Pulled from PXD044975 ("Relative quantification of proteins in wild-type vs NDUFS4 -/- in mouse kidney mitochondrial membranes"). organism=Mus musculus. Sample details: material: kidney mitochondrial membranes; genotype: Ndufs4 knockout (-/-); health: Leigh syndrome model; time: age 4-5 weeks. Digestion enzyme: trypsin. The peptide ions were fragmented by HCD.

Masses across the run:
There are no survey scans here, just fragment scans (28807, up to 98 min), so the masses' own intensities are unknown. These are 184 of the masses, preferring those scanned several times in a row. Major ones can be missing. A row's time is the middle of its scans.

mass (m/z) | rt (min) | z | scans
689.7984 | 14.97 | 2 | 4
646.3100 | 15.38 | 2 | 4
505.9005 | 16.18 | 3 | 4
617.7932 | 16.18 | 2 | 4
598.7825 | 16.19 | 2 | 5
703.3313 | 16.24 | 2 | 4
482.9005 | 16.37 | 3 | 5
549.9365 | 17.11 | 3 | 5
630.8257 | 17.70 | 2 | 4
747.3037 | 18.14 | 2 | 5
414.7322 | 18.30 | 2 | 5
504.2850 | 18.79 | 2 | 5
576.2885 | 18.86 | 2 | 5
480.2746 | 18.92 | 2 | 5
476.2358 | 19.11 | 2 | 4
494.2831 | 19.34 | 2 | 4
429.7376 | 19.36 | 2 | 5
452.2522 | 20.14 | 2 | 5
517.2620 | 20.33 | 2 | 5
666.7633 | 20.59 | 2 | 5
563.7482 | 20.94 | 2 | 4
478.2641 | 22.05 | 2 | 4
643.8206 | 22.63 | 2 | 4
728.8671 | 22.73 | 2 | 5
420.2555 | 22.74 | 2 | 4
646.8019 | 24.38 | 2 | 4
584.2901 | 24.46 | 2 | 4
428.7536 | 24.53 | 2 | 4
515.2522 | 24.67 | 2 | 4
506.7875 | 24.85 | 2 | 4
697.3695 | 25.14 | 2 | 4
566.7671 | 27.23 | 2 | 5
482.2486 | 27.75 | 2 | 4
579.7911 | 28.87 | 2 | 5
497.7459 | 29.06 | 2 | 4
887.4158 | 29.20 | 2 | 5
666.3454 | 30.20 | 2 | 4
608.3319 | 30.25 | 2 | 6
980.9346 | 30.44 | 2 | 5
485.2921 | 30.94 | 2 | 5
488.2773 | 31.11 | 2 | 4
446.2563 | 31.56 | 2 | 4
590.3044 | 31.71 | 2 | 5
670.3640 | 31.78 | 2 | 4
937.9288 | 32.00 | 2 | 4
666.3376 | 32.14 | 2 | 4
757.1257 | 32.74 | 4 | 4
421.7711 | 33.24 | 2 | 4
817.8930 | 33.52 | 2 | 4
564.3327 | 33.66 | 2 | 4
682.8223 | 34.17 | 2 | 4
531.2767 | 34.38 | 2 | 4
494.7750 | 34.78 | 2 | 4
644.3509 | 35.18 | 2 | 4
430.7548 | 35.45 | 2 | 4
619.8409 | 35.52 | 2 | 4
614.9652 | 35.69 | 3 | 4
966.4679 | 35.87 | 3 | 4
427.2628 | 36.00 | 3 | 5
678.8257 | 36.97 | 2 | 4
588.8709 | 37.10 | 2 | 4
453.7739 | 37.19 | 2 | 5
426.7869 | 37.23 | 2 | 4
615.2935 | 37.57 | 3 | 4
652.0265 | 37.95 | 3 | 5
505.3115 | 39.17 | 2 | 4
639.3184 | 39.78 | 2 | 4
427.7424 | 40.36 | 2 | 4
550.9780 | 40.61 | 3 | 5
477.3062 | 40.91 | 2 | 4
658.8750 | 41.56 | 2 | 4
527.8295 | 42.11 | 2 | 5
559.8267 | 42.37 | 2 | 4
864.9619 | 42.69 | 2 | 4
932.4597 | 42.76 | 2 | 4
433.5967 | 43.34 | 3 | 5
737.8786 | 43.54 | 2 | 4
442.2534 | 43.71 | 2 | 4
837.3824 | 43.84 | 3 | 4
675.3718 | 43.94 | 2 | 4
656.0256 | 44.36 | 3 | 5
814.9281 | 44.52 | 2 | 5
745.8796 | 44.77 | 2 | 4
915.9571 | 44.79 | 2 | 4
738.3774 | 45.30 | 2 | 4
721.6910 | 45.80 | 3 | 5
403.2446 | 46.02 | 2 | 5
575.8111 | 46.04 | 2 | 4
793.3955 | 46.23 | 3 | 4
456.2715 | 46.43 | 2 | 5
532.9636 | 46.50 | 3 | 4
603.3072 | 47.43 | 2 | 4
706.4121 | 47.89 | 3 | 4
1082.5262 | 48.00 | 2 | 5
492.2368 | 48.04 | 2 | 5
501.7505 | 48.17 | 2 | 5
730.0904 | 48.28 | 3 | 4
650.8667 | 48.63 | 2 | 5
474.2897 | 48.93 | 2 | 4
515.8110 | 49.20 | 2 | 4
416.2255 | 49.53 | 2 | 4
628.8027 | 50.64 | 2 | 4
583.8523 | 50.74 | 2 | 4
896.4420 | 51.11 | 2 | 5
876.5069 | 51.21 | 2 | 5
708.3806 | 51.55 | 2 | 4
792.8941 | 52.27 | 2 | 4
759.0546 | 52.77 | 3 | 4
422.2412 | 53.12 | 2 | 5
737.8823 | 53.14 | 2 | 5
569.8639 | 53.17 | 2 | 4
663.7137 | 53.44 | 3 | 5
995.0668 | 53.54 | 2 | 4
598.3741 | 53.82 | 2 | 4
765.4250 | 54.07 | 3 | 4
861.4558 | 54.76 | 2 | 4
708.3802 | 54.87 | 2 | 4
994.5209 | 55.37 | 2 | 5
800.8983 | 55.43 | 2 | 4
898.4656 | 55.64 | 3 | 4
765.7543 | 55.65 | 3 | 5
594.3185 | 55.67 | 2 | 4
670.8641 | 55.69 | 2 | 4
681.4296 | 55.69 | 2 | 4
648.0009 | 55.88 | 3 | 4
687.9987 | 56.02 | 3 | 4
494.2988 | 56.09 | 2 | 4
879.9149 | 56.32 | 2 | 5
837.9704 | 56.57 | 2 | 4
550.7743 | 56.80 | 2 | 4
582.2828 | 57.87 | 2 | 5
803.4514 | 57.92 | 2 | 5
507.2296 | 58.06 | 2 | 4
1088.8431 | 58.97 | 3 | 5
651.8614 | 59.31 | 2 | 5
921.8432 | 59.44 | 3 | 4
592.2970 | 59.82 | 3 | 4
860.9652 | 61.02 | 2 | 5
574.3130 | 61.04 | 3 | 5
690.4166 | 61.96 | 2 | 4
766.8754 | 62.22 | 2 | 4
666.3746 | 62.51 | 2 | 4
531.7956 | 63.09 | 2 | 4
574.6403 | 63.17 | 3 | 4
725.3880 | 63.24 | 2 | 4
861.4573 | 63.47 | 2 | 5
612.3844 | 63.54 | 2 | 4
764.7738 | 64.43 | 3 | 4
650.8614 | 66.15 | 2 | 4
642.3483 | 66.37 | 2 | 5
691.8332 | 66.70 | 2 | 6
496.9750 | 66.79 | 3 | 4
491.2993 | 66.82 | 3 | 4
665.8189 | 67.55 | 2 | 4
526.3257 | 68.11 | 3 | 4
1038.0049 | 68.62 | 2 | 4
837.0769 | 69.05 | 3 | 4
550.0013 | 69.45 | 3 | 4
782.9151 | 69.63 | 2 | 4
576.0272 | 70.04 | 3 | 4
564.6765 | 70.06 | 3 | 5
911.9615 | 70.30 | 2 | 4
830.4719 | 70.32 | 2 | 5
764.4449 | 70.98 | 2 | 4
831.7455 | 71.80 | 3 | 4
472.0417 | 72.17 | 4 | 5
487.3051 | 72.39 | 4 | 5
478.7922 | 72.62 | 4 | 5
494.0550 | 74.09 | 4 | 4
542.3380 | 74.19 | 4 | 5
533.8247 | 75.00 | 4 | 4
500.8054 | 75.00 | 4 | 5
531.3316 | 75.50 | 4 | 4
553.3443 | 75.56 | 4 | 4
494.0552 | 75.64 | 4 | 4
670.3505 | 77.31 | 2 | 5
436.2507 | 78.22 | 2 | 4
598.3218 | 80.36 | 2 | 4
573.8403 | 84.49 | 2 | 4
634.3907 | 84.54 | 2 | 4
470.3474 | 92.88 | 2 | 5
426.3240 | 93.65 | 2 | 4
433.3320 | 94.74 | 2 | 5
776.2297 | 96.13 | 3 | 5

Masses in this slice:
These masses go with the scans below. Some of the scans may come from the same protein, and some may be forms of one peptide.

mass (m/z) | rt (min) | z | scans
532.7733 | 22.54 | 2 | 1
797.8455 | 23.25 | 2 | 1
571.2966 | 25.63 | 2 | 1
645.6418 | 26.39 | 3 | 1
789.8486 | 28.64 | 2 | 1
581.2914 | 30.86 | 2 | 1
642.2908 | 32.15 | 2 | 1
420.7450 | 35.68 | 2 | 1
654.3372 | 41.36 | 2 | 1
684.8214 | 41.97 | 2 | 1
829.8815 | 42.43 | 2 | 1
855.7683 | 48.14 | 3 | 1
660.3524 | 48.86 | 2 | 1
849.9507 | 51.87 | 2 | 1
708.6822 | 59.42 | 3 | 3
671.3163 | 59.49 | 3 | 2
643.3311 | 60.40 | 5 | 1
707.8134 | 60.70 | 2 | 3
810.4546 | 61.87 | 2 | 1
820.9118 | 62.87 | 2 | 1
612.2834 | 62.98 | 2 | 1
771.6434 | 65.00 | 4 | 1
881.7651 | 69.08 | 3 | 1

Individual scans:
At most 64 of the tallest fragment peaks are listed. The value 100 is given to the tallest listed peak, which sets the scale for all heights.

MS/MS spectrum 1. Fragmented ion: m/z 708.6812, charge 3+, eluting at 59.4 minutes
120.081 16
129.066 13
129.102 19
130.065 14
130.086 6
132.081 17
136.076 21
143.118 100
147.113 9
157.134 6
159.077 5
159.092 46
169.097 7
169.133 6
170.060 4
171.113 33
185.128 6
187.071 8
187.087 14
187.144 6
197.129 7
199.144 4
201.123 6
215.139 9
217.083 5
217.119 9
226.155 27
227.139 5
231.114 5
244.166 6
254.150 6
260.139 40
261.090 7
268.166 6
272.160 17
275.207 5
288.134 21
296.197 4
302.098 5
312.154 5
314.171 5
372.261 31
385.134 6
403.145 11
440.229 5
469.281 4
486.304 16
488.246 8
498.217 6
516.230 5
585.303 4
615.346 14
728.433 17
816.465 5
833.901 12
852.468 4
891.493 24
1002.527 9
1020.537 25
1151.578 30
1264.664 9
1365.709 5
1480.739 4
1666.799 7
Peptide: GITWGEDTLMEYLENPKK - 0.99
Source protein: Cytochrome c, somatic (Cycs, P62897)
Fragment matches:
147.11	y1 +K
275.21	y2 +K
372.26	y3 +P
486.30	y4 +N
615.35	y5 +E
728.43	y6 +L
891.49	y7 +Y
1020.54	y8 +E
1151.58	y9 +M
1264.66	y10 +L
1365.71	y11 +T
1480.74	y12 +D
1666.80	y14 +GE
833.90	y14^2
171.11	b2 +GI
272.16	b3 +T
129.10	y1-H2O
130.09	y1-NH3
469.28	y4-NH3
1002.53	y8-H2O
254.15	b3-H2O
440.23	b4-H2O
143.12	a2
244.17	a3
159.08	int GE-CO
187.07	int GE
187.14	int IT-CO
197.13	int IT-H2O
215.14	int IT
217.08	int DT
226.16	int PK
260.14	int TW-CO
261.09	int ME
288.13	int TW
302.10	int GED
403.15	int GEDT
136.08	immonium Y
159.09	immonium W

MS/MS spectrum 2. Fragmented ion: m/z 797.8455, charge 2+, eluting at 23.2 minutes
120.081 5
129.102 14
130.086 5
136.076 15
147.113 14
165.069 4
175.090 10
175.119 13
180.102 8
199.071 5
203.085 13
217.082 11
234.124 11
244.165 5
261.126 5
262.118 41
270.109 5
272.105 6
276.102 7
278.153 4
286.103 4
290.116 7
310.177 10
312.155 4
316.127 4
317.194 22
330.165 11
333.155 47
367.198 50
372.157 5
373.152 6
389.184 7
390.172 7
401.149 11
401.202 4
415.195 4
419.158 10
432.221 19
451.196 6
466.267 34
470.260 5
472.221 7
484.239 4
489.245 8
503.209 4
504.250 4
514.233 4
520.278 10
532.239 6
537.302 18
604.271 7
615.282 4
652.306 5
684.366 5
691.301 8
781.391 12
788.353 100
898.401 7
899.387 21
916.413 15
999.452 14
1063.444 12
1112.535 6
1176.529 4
Peptide: MASELM(+15.99)QPSGDDAAR - 0.99
Source protein: Delta(3,5)-Delta(2,4)-dienoyl-CoA isomerase, mitochondrial (Ech1, O35459)
Fragment matches:
175.12	y1 +R
317.19	y3 +AA
432.22	y4 +D
604.27	y6 +GD
691.30	y7 +S
788.35	y8 +P
916.41	y9 +Q
1063.44	y10 +M(+15.99)
1176.53	y11 +L
203.09	b2 +MA
290.12	b3 +S
419.16	b4 +E
532.24	b5 +L
415.20	y4-NH3
898.40	y9-H2O
899.39	y9-NH3
999.45	y10-CH4SO
1112.54	y11-CH4SO
272.11	b3-H2O
401.15	b4-H2O
514.23	b5-H2O
615.28	b6-CH4SO
175.09	a2
262.12	a3
504.25	a5
199.07	int SE-H2O
217.08	int SE
261.13	int LM(+15.99)
276.10	int M(+15.99)Q
312.16	int SEL-H2O
330.17	int SEL
372.16	int ELM(+15.99)-H2O
373.15	int M(+15.99)QP
389.18	int LM(+15.99)Q
390.17	int ELM(+15.99)
401.20	int ASEL

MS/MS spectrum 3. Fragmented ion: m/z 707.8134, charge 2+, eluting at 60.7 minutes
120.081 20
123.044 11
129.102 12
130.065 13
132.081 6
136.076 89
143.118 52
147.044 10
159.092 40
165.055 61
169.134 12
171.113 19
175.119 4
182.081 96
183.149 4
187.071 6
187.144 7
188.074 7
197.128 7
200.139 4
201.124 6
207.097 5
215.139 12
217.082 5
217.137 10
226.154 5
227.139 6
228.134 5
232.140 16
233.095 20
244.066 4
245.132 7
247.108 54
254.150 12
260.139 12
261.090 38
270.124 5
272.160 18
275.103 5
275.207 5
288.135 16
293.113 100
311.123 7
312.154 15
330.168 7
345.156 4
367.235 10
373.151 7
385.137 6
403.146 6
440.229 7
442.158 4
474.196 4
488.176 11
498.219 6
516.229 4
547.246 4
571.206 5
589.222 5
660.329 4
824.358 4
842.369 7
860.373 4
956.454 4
Against scan 1, the neutral mass is about 709.41 Da lighter. Shared peaks include that scan's b2 and b3. Shifted by that mass: scan 1's y7 to 182.08 (y1 here), y8 to 311.12 (y2 here), y9 to 442.16 (y3 here).
Peptide: GITWGEDTLMEY - 0.99
Source protein: Cytochrome c, somatic (Cycs, P62897)
Fragment matches:
182.08	y1 +Y
311.12	y2 +E
442.16	y3 +M
171.11	b2 +GI
272.16	b3 +T
860.37	b8
293.11	y2-H2O
254.15	b3-H2O
440.23	b4-H2O
842.37	b8-H2O
143.12	a2
187.07	int GE
187.14	int IT-CO
197.13	int IT-H2O
215.14	int IT
217.08	int DT
217.14	int LM-CO
233.10	int ME-CO
245.13	int LM
260.14	int TW-CO
261.09	int ME
270.12	int TW-H2O
288.14	int TW
312.15	int DTL-H2O
330.17	int DTL
345.16	int TWG
373.15	int WGE
403.15	int GEDT
474.20	int TWGE
488.18	int WGED
136.08	immonium Y
159.09	immonium W

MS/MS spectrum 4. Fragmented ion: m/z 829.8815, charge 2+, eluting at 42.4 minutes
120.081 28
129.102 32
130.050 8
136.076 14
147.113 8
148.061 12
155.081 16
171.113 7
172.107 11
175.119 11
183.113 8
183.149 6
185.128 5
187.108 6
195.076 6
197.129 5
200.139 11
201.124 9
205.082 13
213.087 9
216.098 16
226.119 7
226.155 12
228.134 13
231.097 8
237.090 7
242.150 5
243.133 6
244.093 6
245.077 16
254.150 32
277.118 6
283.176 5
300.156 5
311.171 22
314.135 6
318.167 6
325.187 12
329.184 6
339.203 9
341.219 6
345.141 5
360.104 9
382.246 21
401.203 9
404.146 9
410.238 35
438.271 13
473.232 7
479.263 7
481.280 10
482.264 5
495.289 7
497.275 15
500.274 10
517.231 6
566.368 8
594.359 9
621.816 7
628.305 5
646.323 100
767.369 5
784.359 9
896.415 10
Peptide: KTQDFFETETNLGE - 0.90
Source protein: V-type proton ATPase 116 kDa subunit a 4 (Atp6v0a4, Q920R6)
Fragment matches:
148.06	y1 +E
205.08	y2 +G
318.17	y3 +L
473.23	b4
767.37	b6 +FF
896.42	b7 +E
130.05	y1-H2O
300.16	y3-H2O
120.08	immonium F

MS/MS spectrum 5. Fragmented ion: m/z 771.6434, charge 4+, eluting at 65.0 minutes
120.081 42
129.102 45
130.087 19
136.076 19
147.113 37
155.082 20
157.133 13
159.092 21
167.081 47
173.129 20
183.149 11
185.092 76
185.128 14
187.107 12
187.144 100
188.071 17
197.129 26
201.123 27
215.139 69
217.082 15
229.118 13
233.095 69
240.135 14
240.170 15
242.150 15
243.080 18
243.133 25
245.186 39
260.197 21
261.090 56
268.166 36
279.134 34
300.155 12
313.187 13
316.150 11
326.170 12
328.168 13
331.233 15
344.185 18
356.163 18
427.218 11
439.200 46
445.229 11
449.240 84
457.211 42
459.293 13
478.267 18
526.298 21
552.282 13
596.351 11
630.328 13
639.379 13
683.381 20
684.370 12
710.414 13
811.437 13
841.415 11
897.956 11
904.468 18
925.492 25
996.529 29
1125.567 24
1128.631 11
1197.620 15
Peptide: EMITLETTLEKLEGELQEANQSHQALK - 0.99
Source protein: V-type proton ATPase 116 kDa subunit a 4 (Atp6v0a4, Q920R6)
Fragment matches:
147.11	y1 +K
260.20	y2 +L
331.23	y3 +A
459.29	y4 +Q
596.35	y5 +H
683.38	y6 +S
811.44	y7 +Q
925.49	y8 +N
996.53	y9 +A
1125.57	y10 +E
841.42	y15^2
897.96	y16^2 +L
261.09	b2 +EM
129.10	y1-H2O
130.09	y1-NH3
243.08	b2-H2O
356.16	b3-H2O
457.21	b4-H2O
233.10	a2
300.16	int LEG
313.19	int QAL
445.23	int TLET

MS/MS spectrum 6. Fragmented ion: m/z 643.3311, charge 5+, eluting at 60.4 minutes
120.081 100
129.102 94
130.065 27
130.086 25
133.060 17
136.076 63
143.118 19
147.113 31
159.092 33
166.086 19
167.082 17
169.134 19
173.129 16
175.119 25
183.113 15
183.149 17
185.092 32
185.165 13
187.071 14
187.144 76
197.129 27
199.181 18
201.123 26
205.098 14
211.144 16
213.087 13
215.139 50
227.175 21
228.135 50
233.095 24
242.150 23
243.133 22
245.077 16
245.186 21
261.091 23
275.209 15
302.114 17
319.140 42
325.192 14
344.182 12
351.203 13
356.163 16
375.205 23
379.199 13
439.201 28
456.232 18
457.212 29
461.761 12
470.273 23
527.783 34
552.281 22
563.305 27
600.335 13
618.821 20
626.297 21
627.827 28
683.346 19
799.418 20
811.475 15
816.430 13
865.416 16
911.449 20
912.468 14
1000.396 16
Peptide: EMITLETTLEKLEGELQEAN(+0.98)QSHQALKK - 0.85
Source protein: V-type proton ATPase 116 kDa subunit a 4 (Atp6v0a4, Q920R6)
Fragment matches:
147.11	y1 +K
275.21	y2 +K
811.48	y7
470.27	y8^2 +Q
527.78	y9^2 +N(+0.98)
563.31	y10^2 +A
627.83	y11^2 +E
261.09	b2 +EM
129.10	y1-H2O
130.09	y1-NH3
461.76	y8-NH3^2
618.82	y11-H2O^2
683.35	y12-NH3^2
356.16	b3-H2O
457.21	b4-H2O
233.10	a2
344.18	int TLE

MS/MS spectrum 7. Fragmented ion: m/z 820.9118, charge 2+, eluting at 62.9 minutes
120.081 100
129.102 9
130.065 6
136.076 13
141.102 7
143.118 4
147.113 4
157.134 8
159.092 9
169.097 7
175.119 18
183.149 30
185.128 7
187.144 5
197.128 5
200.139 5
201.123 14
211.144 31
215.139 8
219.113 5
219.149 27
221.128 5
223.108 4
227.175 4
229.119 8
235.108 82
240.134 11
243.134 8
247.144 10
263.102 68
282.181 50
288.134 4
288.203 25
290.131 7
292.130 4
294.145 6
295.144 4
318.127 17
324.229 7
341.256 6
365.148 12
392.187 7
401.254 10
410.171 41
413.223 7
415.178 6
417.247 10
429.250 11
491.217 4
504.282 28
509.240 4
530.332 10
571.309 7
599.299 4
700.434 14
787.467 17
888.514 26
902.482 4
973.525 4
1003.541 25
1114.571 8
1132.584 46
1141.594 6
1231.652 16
Peptide: DFFVEDTSGLLELR - 0.99
Source protein: V-type proton ATPase 116 kDa subunit a 4 (Atp6v0a4, Q920R6)
Fragment matches:
175.12	y1 +R
288.20	y2 +L
417.25	y3 +E
530.33	y4 +L
700.43	y6 +GL
787.47	y7 +S
888.51	y8 +T
1003.54	y9 +D
1132.58	y10 +E
1231.65	y11 +V
263.10	b2 +DF
410.17	b3 +F
509.24	b4 +V
1114.57	y10-H2O
235.11	a2
201.12	int VE-CO
215.14	int LE-CO
219.15	int FV-CO
227.18	int LL
229.12	int VE
243.13	int LE
247.14	int FV
295.14	int FF
491.22	int FVED
120.08	immonium F

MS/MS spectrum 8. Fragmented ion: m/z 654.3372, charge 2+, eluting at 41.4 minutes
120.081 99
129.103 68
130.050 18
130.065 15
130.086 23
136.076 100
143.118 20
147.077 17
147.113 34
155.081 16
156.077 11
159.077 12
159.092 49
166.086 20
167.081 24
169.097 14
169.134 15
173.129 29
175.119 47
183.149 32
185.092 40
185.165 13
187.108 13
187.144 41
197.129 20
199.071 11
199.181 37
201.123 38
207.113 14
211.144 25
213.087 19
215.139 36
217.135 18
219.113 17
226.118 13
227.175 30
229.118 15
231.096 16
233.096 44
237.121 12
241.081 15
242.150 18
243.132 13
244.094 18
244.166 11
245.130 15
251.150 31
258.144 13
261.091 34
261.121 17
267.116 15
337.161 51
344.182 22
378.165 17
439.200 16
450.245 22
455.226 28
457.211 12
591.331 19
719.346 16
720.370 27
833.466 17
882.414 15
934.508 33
Peptide: EMITLETTLEK - 0.90
Source protein: V-type proton ATPase 116 kDa subunit a 4 (Atp6v0a4, Q920R6)
Fragment matches:
147.11	y1 +K
591.33	y5
720.37	y6 +E
833.47	y7 +L
934.51	y8 +T
261.09	b2 +EM
129.10	y1-H2O
130.09	y1-NH3
258.14	y2-H2O
457.21	b4-H2O
233.10	a2

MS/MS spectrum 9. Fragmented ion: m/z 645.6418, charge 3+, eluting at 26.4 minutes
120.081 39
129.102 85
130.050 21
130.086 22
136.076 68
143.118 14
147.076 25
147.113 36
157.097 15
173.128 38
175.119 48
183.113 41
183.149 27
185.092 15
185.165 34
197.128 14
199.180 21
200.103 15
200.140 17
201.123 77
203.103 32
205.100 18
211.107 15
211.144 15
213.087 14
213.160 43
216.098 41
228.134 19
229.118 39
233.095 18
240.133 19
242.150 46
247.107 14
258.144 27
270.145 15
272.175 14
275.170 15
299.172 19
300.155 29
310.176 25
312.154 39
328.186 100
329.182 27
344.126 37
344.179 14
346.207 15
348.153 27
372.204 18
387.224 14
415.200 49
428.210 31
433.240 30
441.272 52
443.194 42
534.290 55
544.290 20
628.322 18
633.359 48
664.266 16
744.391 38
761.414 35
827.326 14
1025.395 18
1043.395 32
Peptide: EVSDHNYESIQVTSAQK - 0.99
Source protein: Delta(3,5)-Delta(2,4)-dienoyl-CoA isomerase, mitochondrial (Ech1, O35459)
Fragment matches:
147.11	y1 +K
275.17	y2 +Q
346.21	y3 +A
433.24	y4 +S
534.29	y5 +T
633.36	y6 +V
761.41	y7 +Q
229.12	b2 +EV
129.10	y1-H2O
130.09	y1-NH3
258.14	y2-NH3
329.18	y3-NH3
744.39	y7-NH3
372.20	y7-H2O^2
211.11	b2-H2O
664.27	b6-H2O
827.33	b7-H2O
1043.40	b9-H2O
201.12	a2
136.08	immonium Y

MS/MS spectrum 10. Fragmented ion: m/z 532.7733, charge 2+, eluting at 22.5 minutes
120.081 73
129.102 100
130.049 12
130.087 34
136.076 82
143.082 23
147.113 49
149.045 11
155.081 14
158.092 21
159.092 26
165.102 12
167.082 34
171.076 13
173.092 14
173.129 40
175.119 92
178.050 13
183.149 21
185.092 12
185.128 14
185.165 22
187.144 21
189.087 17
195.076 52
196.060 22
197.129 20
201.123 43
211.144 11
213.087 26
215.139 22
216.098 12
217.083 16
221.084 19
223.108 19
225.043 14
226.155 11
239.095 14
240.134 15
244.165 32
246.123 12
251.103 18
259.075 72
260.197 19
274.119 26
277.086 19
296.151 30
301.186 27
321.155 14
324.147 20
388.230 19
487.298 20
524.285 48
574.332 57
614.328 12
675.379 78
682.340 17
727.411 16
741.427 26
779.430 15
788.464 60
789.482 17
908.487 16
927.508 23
Peptide: EM(+15.99)LTSVNVR - 0.99
Source protein: V-type proton ATPase 116 kDa subunit a 4 (Atp6v0a4, Q920R6)
Fragment matches:
175.12	y1 +R
388.23	y3 +NV
487.30	y4 +V
574.33	y5 +S
675.38	y6 +T
788.46	y7 +L
277.09	b2 +EM(+15.99)
158.09	y1-NH3
213.09	b2-CH4SO
259.08	b2-H2O

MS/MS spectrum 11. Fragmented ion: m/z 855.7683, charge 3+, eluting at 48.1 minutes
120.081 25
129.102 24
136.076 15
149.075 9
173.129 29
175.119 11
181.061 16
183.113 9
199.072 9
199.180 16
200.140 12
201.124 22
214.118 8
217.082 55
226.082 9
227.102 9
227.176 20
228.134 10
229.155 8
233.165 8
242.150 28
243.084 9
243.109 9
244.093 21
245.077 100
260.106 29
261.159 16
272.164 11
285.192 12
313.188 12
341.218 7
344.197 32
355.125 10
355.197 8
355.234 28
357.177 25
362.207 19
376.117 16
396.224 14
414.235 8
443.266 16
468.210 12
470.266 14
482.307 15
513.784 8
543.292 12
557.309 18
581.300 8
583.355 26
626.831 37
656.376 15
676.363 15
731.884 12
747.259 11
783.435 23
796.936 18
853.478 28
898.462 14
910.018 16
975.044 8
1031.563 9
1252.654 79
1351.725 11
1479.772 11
Peptide: DEMQNEILIQVPEKDAETPLPR - 0.99
Source protein: V-type proton ATPase 116 kDa subunit a 4 (Atp6v0a4, Q920R6)
Fragment matches:
175.12	y1 +R
482.31	y4 +PLP
583.36	y5 +T
783.44	y7 +AE
898.46	y8 +D
513.78	y9^2 +K
1252.65	y11 +PE
626.83	y11^2
1351.73	y12 +V
676.36	y12^2
1479.77	y13 +Q
796.94	y14^2 +I
853.48	y15^2 +L
910.02	y16^2 +I
1031.56	y18^2 +NE
245.08	b2 +DE
376.12	b3 +M
747.26	b6 +QNE
731.88	y13-NH3^2
217.08	a2
199.18	int IL-CO
200.14	int QV-CO
226.08	int NE-H2O
227.10	int PE
227.18	int IL
228.13	int QV
242.15	int IQ
243.11	int QN
244.09	int NE
260.11	int MQ
341.22	int IQV
355.20	int PEK
355.23	int LIQ
357.18	int NEI

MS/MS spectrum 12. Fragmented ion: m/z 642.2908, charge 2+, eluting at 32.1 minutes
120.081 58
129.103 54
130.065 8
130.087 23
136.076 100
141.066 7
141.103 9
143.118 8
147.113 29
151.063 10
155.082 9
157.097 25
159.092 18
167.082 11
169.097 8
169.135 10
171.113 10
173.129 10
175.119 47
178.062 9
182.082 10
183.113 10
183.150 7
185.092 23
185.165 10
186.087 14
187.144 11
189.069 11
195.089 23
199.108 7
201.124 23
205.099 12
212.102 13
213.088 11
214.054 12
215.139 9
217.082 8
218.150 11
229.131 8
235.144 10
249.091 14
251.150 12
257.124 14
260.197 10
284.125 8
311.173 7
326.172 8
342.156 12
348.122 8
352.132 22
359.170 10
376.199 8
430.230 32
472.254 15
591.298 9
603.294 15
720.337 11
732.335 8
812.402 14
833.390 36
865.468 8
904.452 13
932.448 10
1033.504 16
Peptide: MGYVTEMPAER - 0.99
Source protein: Short-chain specific acyl-CoA dehydrogenase, mitochondrial (Acads, Q07417)
Fragment matches:
175.12	y1 +R
472.25	y4 +PAE
603.29	y5 +M
732.34	y6 +E
833.39	y7 +T
932.45	y8 +V
189.07	b2 +MG
352.13	b3 +Y
136.08	immonium Y

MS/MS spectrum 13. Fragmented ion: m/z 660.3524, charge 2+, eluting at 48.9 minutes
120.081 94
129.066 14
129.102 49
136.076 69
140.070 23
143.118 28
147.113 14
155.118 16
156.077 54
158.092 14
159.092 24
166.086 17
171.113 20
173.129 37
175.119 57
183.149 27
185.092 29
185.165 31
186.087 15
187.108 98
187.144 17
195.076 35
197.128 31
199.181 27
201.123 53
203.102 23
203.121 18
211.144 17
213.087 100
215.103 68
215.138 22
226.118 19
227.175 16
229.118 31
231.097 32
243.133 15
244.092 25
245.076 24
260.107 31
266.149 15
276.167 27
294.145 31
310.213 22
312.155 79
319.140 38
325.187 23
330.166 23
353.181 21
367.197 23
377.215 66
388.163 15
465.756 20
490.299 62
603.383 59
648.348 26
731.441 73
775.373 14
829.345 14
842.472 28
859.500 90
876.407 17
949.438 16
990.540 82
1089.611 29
Peptide: ETVMQQLLTTR - 0.99
Source protein: Plasmalemma vesicle-associated protein (Plvap, Q91VC4)
Fragment matches:
175.12	y1 +R
276.17	y2 +T
377.22	y3 +T
490.30	y4 +L
603.38	y5 +L
731.44	y6 +Q
859.50	y7 +Q
990.54	y8 +M
1089.61	y9 +V
231.10	b2 +ET
330.17	b3 +V
158.09	y1-NH3
842.47	y7-NH3
213.09	b2-H2O
312.16	b3-H2O
203.10	a2
388.16	int MQQ

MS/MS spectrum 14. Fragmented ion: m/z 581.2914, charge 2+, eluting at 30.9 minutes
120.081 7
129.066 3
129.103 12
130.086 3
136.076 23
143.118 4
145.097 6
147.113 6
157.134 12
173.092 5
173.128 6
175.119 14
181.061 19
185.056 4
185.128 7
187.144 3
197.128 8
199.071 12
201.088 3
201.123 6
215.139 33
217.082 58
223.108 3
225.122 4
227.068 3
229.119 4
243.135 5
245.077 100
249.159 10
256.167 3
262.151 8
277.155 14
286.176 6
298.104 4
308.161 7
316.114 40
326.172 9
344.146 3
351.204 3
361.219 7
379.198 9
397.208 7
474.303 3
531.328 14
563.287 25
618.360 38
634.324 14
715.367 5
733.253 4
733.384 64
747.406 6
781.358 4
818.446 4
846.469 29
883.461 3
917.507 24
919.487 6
Peptide: DEALDSGLVSR - 0.99
Source protein: Delta(3,5)-Delta(2,4)-dienoyl-CoA isomerase, mitochondrial (Ech1, O35459)
Fragment matches:
175.12	y1 +R
262.15	y2 +S
361.22	y3 +V
474.30	y4 +L
531.33	y5 +G
618.36	y6 +S
733.38	y7 +D
846.47	y8 +L
917.51	y9 +A
245.08	b2 +DE
316.11	b3 +A
715.37	y7-H2O
227.07	b2-H2O
298.10	b3-H2O
217.08	a2
157.13	int AL-CO
173.09	int EA-CO
185.13	int AL
201.09	int EA
201.12	int LD-CO
229.12	int LD

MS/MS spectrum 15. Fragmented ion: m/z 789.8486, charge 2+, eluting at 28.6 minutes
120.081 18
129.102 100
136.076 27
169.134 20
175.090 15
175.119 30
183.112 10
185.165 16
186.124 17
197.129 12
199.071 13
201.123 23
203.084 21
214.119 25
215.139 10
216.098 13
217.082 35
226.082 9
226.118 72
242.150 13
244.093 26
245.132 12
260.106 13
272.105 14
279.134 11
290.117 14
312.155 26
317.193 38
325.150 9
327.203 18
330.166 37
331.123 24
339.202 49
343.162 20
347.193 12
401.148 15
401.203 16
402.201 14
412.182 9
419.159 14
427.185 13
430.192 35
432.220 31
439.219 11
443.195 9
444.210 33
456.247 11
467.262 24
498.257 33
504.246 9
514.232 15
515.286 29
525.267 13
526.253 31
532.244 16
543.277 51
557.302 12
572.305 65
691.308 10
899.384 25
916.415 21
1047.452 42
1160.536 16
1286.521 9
Compared with scan 2, the neutral mass is about 15.99 Da lighter. The peaks in common include scan 2's b2, b3, b4, b5, y1, y3, y4 and y9. Shifted by that mass: scan 2's y10 to 1047.45, y11 to 1160.54.
Peptide: MASELMQPSGDDAAR - 0.99
Source protein: Delta(3,5)-Delta(2,4)-dienoyl-CoA isomerase, mitochondrial (Ech1, O35459)
Fragment matches:
175.12	y1 +R
317.19	y3 +AA
432.22	y4 +D
916.42	y9
1047.45	y10 +M
1160.54	y11 +L
203.08	b2 +MA
290.12	b3 +S
419.16	b4 +E
532.24	b5 +L
899.38	y9-NH3
272.11	b3-H2O
401.15	b4-H2O
514.23	b5-H2O
175.09	a2
504.25	a5
312.16	int SEL-H2O
330.17	int SEL
401.20	int ASEL

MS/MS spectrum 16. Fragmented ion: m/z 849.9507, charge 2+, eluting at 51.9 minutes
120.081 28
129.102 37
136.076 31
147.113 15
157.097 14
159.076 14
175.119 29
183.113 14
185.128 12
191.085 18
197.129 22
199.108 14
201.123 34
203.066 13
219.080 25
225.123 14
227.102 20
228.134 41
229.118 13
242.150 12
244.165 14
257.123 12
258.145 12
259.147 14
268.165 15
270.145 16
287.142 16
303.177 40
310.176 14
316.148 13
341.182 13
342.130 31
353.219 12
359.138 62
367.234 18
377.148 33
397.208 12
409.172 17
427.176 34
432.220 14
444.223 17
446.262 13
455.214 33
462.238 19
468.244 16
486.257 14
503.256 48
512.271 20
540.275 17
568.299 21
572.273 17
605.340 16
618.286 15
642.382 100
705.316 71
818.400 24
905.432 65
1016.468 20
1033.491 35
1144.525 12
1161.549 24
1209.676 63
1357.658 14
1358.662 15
Peptide: SMTGIPEDIIPVAVEK - 0.80
Source protein: Carboxylesterase 1F (Ces1f, Q91WU0), if the peptide is right
Fragment matches:
147.11	y1 +K
446.26	y4 +AVE
642.38	y6 +PV
1209.68	y11
605.34	y11^2
219.08	b2 +SM
377.15	b4 +TG
129.10	y1-H2O
258.15	y2-H2O
359.14	b4-H2O
191.09	a2
268.17	int GIP
342.13	int PED
367.23	int PVAV
397.21	int GIPE
455.21	int IPED
568.30	int PEDII

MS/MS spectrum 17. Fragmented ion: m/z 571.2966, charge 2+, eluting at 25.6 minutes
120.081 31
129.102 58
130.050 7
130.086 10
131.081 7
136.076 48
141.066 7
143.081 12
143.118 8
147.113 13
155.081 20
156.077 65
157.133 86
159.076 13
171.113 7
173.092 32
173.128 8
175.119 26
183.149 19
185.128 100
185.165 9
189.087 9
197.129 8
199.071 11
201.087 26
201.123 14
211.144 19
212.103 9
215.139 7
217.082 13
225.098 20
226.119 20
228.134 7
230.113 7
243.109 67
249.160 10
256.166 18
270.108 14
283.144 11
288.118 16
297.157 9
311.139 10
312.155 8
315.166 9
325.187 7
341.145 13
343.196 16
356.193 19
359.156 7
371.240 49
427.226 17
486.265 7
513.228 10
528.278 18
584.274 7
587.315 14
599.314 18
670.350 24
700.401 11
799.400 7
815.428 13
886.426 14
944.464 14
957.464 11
Peptide: LAASEAATAISH - 0.99
Source protein: Short-chain specific acyl-CoA dehydrogenase, mitochondrial (Acads, Q07417)
Fragment matches:
156.08	y1 +H
243.11	y2 +S
356.19	y3 +I
427.23	y4 +A
528.28	y5 +T
599.31	y6 +A
670.35	y7 +A
799.40	y8 +E
886.43	y9 +S
957.46	y10 +A
185.13	b2 +LA
256.17	b3 +A
343.20	b4 +S
225.10	y2-H2O
325.19	b4-H2O
157.13	a2
131.08	int AS-CO
141.07	int AS-H2O
143.08	int AA
155.08	int AT-H2O
159.08	int AS
173.09	int AT
173.13	int IS-CO
189.09	int SE-CO
199.07	int SE-H2O
201.09	int EA
201.12	int IS
212.10	int AAS-H2O
217.08	int SE
230.11	int AAS
270.11	int ASE-H2O
288.12	int ASE
315.17	int AATA
359.16	int AASE

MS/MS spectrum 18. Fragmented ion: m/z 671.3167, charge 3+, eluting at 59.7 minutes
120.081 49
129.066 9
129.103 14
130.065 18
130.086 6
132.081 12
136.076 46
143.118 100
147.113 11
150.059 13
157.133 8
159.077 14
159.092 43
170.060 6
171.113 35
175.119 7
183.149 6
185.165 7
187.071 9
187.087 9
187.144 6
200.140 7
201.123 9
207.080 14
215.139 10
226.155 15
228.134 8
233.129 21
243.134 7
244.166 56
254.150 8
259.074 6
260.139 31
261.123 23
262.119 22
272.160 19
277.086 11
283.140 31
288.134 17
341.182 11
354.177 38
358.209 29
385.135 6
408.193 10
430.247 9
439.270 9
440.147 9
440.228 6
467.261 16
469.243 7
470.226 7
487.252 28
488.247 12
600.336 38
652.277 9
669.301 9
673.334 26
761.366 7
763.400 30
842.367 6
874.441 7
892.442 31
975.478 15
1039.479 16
Compared with scan 1, this peptide measures about 112.09 Da lighter. Shared peaks include that scan's b2, b3 and y1. Moved by the same mass: scan 1's y9 to 1039.48 (y8 here).
Peptide: GITWGEDTLM(+15.99)EYLENPK - 0.99
Source protein: Cytochrome c, somatic (Cycs, P62897)
Fragment matches:
147.11	y1 +K
244.17	y2 +P
358.21	y3 +N
487.25	y4 +E
600.34	y5 +L
763.40	y6 +Y
892.44	y7 +E
1039.48	y8 +M(+15.99)
171.11	b2 +GI
272.16	b3 +T
129.10	y1-H2O
130.09	y1-NH3
226.16	y2-H2O
341.18	y3-NH3
469.24	y4-H2O
470.23	y4-NH3
975.48	y8-CH4SO
254.15	b3-H2O
440.23	b4-H2O
842.37	b8-H2O
143.12	a2
159.08	int GE-CO
187.07	int GE
187.14	int IT-CO
215.14	int IT
243.13	int LE
259.07	int M(+15.99)E-H2O
260.14	int TW-CO
277.09	int M(+15.99)E
288.13	int TW
440.15	int M(+15.99)EY
136.08	immonium Y
159.09	immonium W

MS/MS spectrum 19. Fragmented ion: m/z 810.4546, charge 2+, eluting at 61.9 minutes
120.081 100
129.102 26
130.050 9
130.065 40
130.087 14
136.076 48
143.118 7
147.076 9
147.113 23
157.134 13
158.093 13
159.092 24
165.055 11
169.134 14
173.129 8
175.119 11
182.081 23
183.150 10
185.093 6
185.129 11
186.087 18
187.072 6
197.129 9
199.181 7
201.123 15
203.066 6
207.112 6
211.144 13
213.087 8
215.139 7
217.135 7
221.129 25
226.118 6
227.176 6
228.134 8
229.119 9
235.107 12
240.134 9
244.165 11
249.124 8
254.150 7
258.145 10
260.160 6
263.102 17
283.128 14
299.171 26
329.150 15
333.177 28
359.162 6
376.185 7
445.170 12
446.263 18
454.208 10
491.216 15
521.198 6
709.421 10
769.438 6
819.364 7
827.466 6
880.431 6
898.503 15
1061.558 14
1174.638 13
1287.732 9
Peptide: SDRLELLAYLLGEK - 0.99
Source protein: Glutathione S-transferase kappa 1 (Gstk1, Q9DCM2)
Fragment matches:
147.11	y1 +K
333.18	y3 +GE
446.26	y4 +L
709.42	y12^2
203.07	b2 +SD
359.16	b3 +R
827.47	b7
898.50	b8 +A
1061.56	b9 +Y
1174.64	b10 +L
1287.73	b11 +L
129.10	y1-H2O
130.09	y1-NH3
258.15	y2-H2O
136.08	immonium Y

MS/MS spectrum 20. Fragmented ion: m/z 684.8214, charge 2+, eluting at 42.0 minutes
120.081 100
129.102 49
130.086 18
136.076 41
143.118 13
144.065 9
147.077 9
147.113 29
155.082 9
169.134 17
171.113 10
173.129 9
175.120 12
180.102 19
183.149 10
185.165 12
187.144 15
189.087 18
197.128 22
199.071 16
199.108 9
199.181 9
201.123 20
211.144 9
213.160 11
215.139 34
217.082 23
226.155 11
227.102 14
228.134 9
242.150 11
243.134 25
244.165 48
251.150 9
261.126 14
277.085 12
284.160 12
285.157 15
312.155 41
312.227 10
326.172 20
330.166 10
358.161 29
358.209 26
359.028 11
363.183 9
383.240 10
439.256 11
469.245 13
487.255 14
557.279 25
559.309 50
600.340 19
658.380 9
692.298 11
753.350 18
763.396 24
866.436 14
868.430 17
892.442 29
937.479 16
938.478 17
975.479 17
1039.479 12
Against scan 18, this peptide measures about 643.30 Da lighter. Recurring here: that scan's y1, y2, y3, y4, y5, y6, y7 and y8.
Peptide: DTLM(+15.99)EYLENPK - 0.99
Source protein: Cytochrome c, somatic (Cycs, P62897)
Fragment matches:
147.11	y1 +K
244.17	y2 +P
358.21	y3 +N
487.26	y4 +E
600.34	y5 +L
763.40	y6 +Y
892.44	y7 +E
1039.48	y8 +M(+15.99)
217.08	b2 +DT
330.17	b3 +L
129.10	y1-H2O
130.09	y1-NH3
226.16	y2-H2O
469.25	y4-H2O
975.48	y8-CH4SO
199.07	b2-H2O
312.16	b3-H2O
189.09	a2
136.08	immonium Y

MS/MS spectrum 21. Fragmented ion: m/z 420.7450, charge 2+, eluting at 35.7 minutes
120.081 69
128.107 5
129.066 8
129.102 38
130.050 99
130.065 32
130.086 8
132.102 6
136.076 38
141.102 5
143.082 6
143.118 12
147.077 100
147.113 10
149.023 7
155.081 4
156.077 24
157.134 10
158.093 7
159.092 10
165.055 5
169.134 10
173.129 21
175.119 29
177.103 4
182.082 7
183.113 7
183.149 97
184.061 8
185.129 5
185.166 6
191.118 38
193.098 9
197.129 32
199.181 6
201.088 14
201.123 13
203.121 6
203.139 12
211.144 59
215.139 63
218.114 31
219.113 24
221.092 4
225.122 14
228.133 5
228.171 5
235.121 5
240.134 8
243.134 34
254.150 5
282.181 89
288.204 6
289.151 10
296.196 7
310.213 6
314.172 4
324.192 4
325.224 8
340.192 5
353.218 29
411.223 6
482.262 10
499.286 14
Peptide: ELVPIAAQ - 0.95
Source protein: Short-chain specific acyl-CoA dehydrogenase, mitochondrial (Acads, Q07417)
Fragment matches:
147.08	y1 +Q
218.11	y2 +A
289.15	y3 +A
499.29	y5 +PI
243.13	b2 +EL
129.07	y1-H2O
130.05	y1-NH3
201.09	y2-NH3
482.26	y5-NH3
225.12	b2-H2O
324.19	b3-H2O
215.14	a2
282.18	int PIA
310.21	int LVP
353.22	int PIAA

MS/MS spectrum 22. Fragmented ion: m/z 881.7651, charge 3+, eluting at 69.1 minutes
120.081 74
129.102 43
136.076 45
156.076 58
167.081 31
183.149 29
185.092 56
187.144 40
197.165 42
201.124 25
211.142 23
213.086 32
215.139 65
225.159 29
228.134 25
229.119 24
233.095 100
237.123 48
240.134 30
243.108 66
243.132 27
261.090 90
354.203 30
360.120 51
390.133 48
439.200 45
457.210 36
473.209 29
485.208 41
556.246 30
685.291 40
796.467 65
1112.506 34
Against scan 5, this peptide measures about 440.27 Da lighter. Recurring here: scan 5's b2. Moved by the same mass: scan 5's y5 to 156.08 (y1 here), y6 to 243.11 (y2 here), y9 to 556.25 (y5 here), y10 to 685.29 (y6 here).
Peptide: EMITLETTLEKLEGELQEANQSH - 0.90
Source protein: V-type proton ATPase 116 kDa subunit a 4 (Atp6v0a4, Q920R6)
Fragment matches:
156.08	y1 +H
243.11	y2 +S
485.21	y4 +NQ
556.25	y5 +A
685.29	y6 +E
261.09	b2 +EM
457.21	b4-H2O
233.10	a2

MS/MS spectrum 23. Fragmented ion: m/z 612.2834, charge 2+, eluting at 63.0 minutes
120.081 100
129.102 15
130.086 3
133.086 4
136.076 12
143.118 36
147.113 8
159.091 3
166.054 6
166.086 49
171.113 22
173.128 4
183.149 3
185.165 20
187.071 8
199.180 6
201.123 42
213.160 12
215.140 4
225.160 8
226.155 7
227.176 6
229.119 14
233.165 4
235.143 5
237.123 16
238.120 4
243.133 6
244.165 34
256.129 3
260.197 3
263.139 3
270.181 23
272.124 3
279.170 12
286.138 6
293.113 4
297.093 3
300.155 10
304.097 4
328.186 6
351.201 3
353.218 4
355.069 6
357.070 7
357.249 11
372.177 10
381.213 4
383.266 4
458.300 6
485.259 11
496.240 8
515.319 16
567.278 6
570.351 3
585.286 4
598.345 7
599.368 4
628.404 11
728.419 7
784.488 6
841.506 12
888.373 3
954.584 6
Peptide: EGVLDAMGDVAF - 0.99
Source protein: Carboxylesterase 1F (Ces1f, Q91WU0)
Fragment matches:
166.09	y1 +F
237.12	y2 +A
187.07	b2 +EG
286.14	b3 +V
585.29	b6 +LDA
888.37	b9 +MGD
381.21	b4-H2O
496.24	b5-H2O
567.28	b6-H2O
270.18	int GVL
272.12	int GDV
300.16	int LDA
304.10	int MGD
328.19	int VLD
120.08	immonium F

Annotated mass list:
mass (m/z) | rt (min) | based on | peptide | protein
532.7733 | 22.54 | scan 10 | EM(+15.99)LTSVNVR | Atp6v0a4
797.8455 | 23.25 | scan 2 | MASELM(+15.99)QPSGDDAAR | Ech1
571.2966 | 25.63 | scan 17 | LAASEAATAISH | Acads
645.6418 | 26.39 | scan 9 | EVSDHNYESIQVTSAQK | Ech1
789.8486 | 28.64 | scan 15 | MASELMQPSGDDAAR | Ech1
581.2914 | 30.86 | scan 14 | DEALDSGLVSR | Ech1
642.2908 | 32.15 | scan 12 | MGYVTEMPAER | Acads
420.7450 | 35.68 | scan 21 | ELVPIAAQ | Acads
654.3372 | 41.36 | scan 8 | EMITLETTLEK | Atp6v0a4
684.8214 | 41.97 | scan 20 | DTLM(+15.99)EYLENPK | Cycs
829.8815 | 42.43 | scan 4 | KTQDFFETETNLGE | Atp6v0a4
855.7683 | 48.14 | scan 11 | DEMQNEILIQVPEKDAETPLPR | Atp6v0a4
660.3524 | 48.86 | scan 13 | ETVMQQLLTTR | Plvap
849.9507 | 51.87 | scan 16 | SMTGIPEDIIPVAVEK (uncertain) | Ces1f, if the peptide is right
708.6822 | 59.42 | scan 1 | GITWGEDTLMEYLENPKK | Cycs
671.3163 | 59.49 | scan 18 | GITWGEDTLM(+15.99)EYLENPK | Cycs
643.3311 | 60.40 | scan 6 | EMITLETTLEKLEGELQEAN(+0.98)QSHQALKK | Atp6v0a4
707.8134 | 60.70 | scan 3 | GITWGEDTLMEY | Cycs
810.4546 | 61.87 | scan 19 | SDRLELLAYLLGEK | Gstk1
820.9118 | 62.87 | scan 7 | DFFVEDTSGLLELR | Atp6v0a4
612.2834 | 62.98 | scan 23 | EGVLDAMGDVAF | Ces1f
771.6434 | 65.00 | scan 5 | EMITLETTLEKLEGELQEANQSHQALK | Atp6v0a4
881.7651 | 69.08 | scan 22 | EMITLETTLEKLEGELQEANQSH | Atp6v0a4

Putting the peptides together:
- Scans 1, 3, 18 and 20: 4 peptides of Cytochrome c, somatic (Cycs, P62897). These scans cover residues 57-74 of its 105 residues.
- Scans 2, 9, 14 and 15: 3 peptides of Delta(3,5)-Delta(2,4)-dienoyl-CoA isomerase, mitochondrial (Ech1, O35459). These scans cover residues 48-64, 122-136 and 234-244 of its 327 residues.
- Scans 4, 5, 6, 7, 8, 10, 11 and 22: 8 peptides of V-type proton ATPase 116 kDa subunit a 4 (Atp6v0a4, Q920R6). These scans cover residues 70-119, 133-160 and 258-266 of its 833 residues.
- Scans 12, 17 and 21: 3 peptides of Short-chain specific acyl-CoA dehydrogenase, mitochondrial (Acads, Q07417). These scans cover residues 52-59, 350-361 and 370-380 of its 412 residues.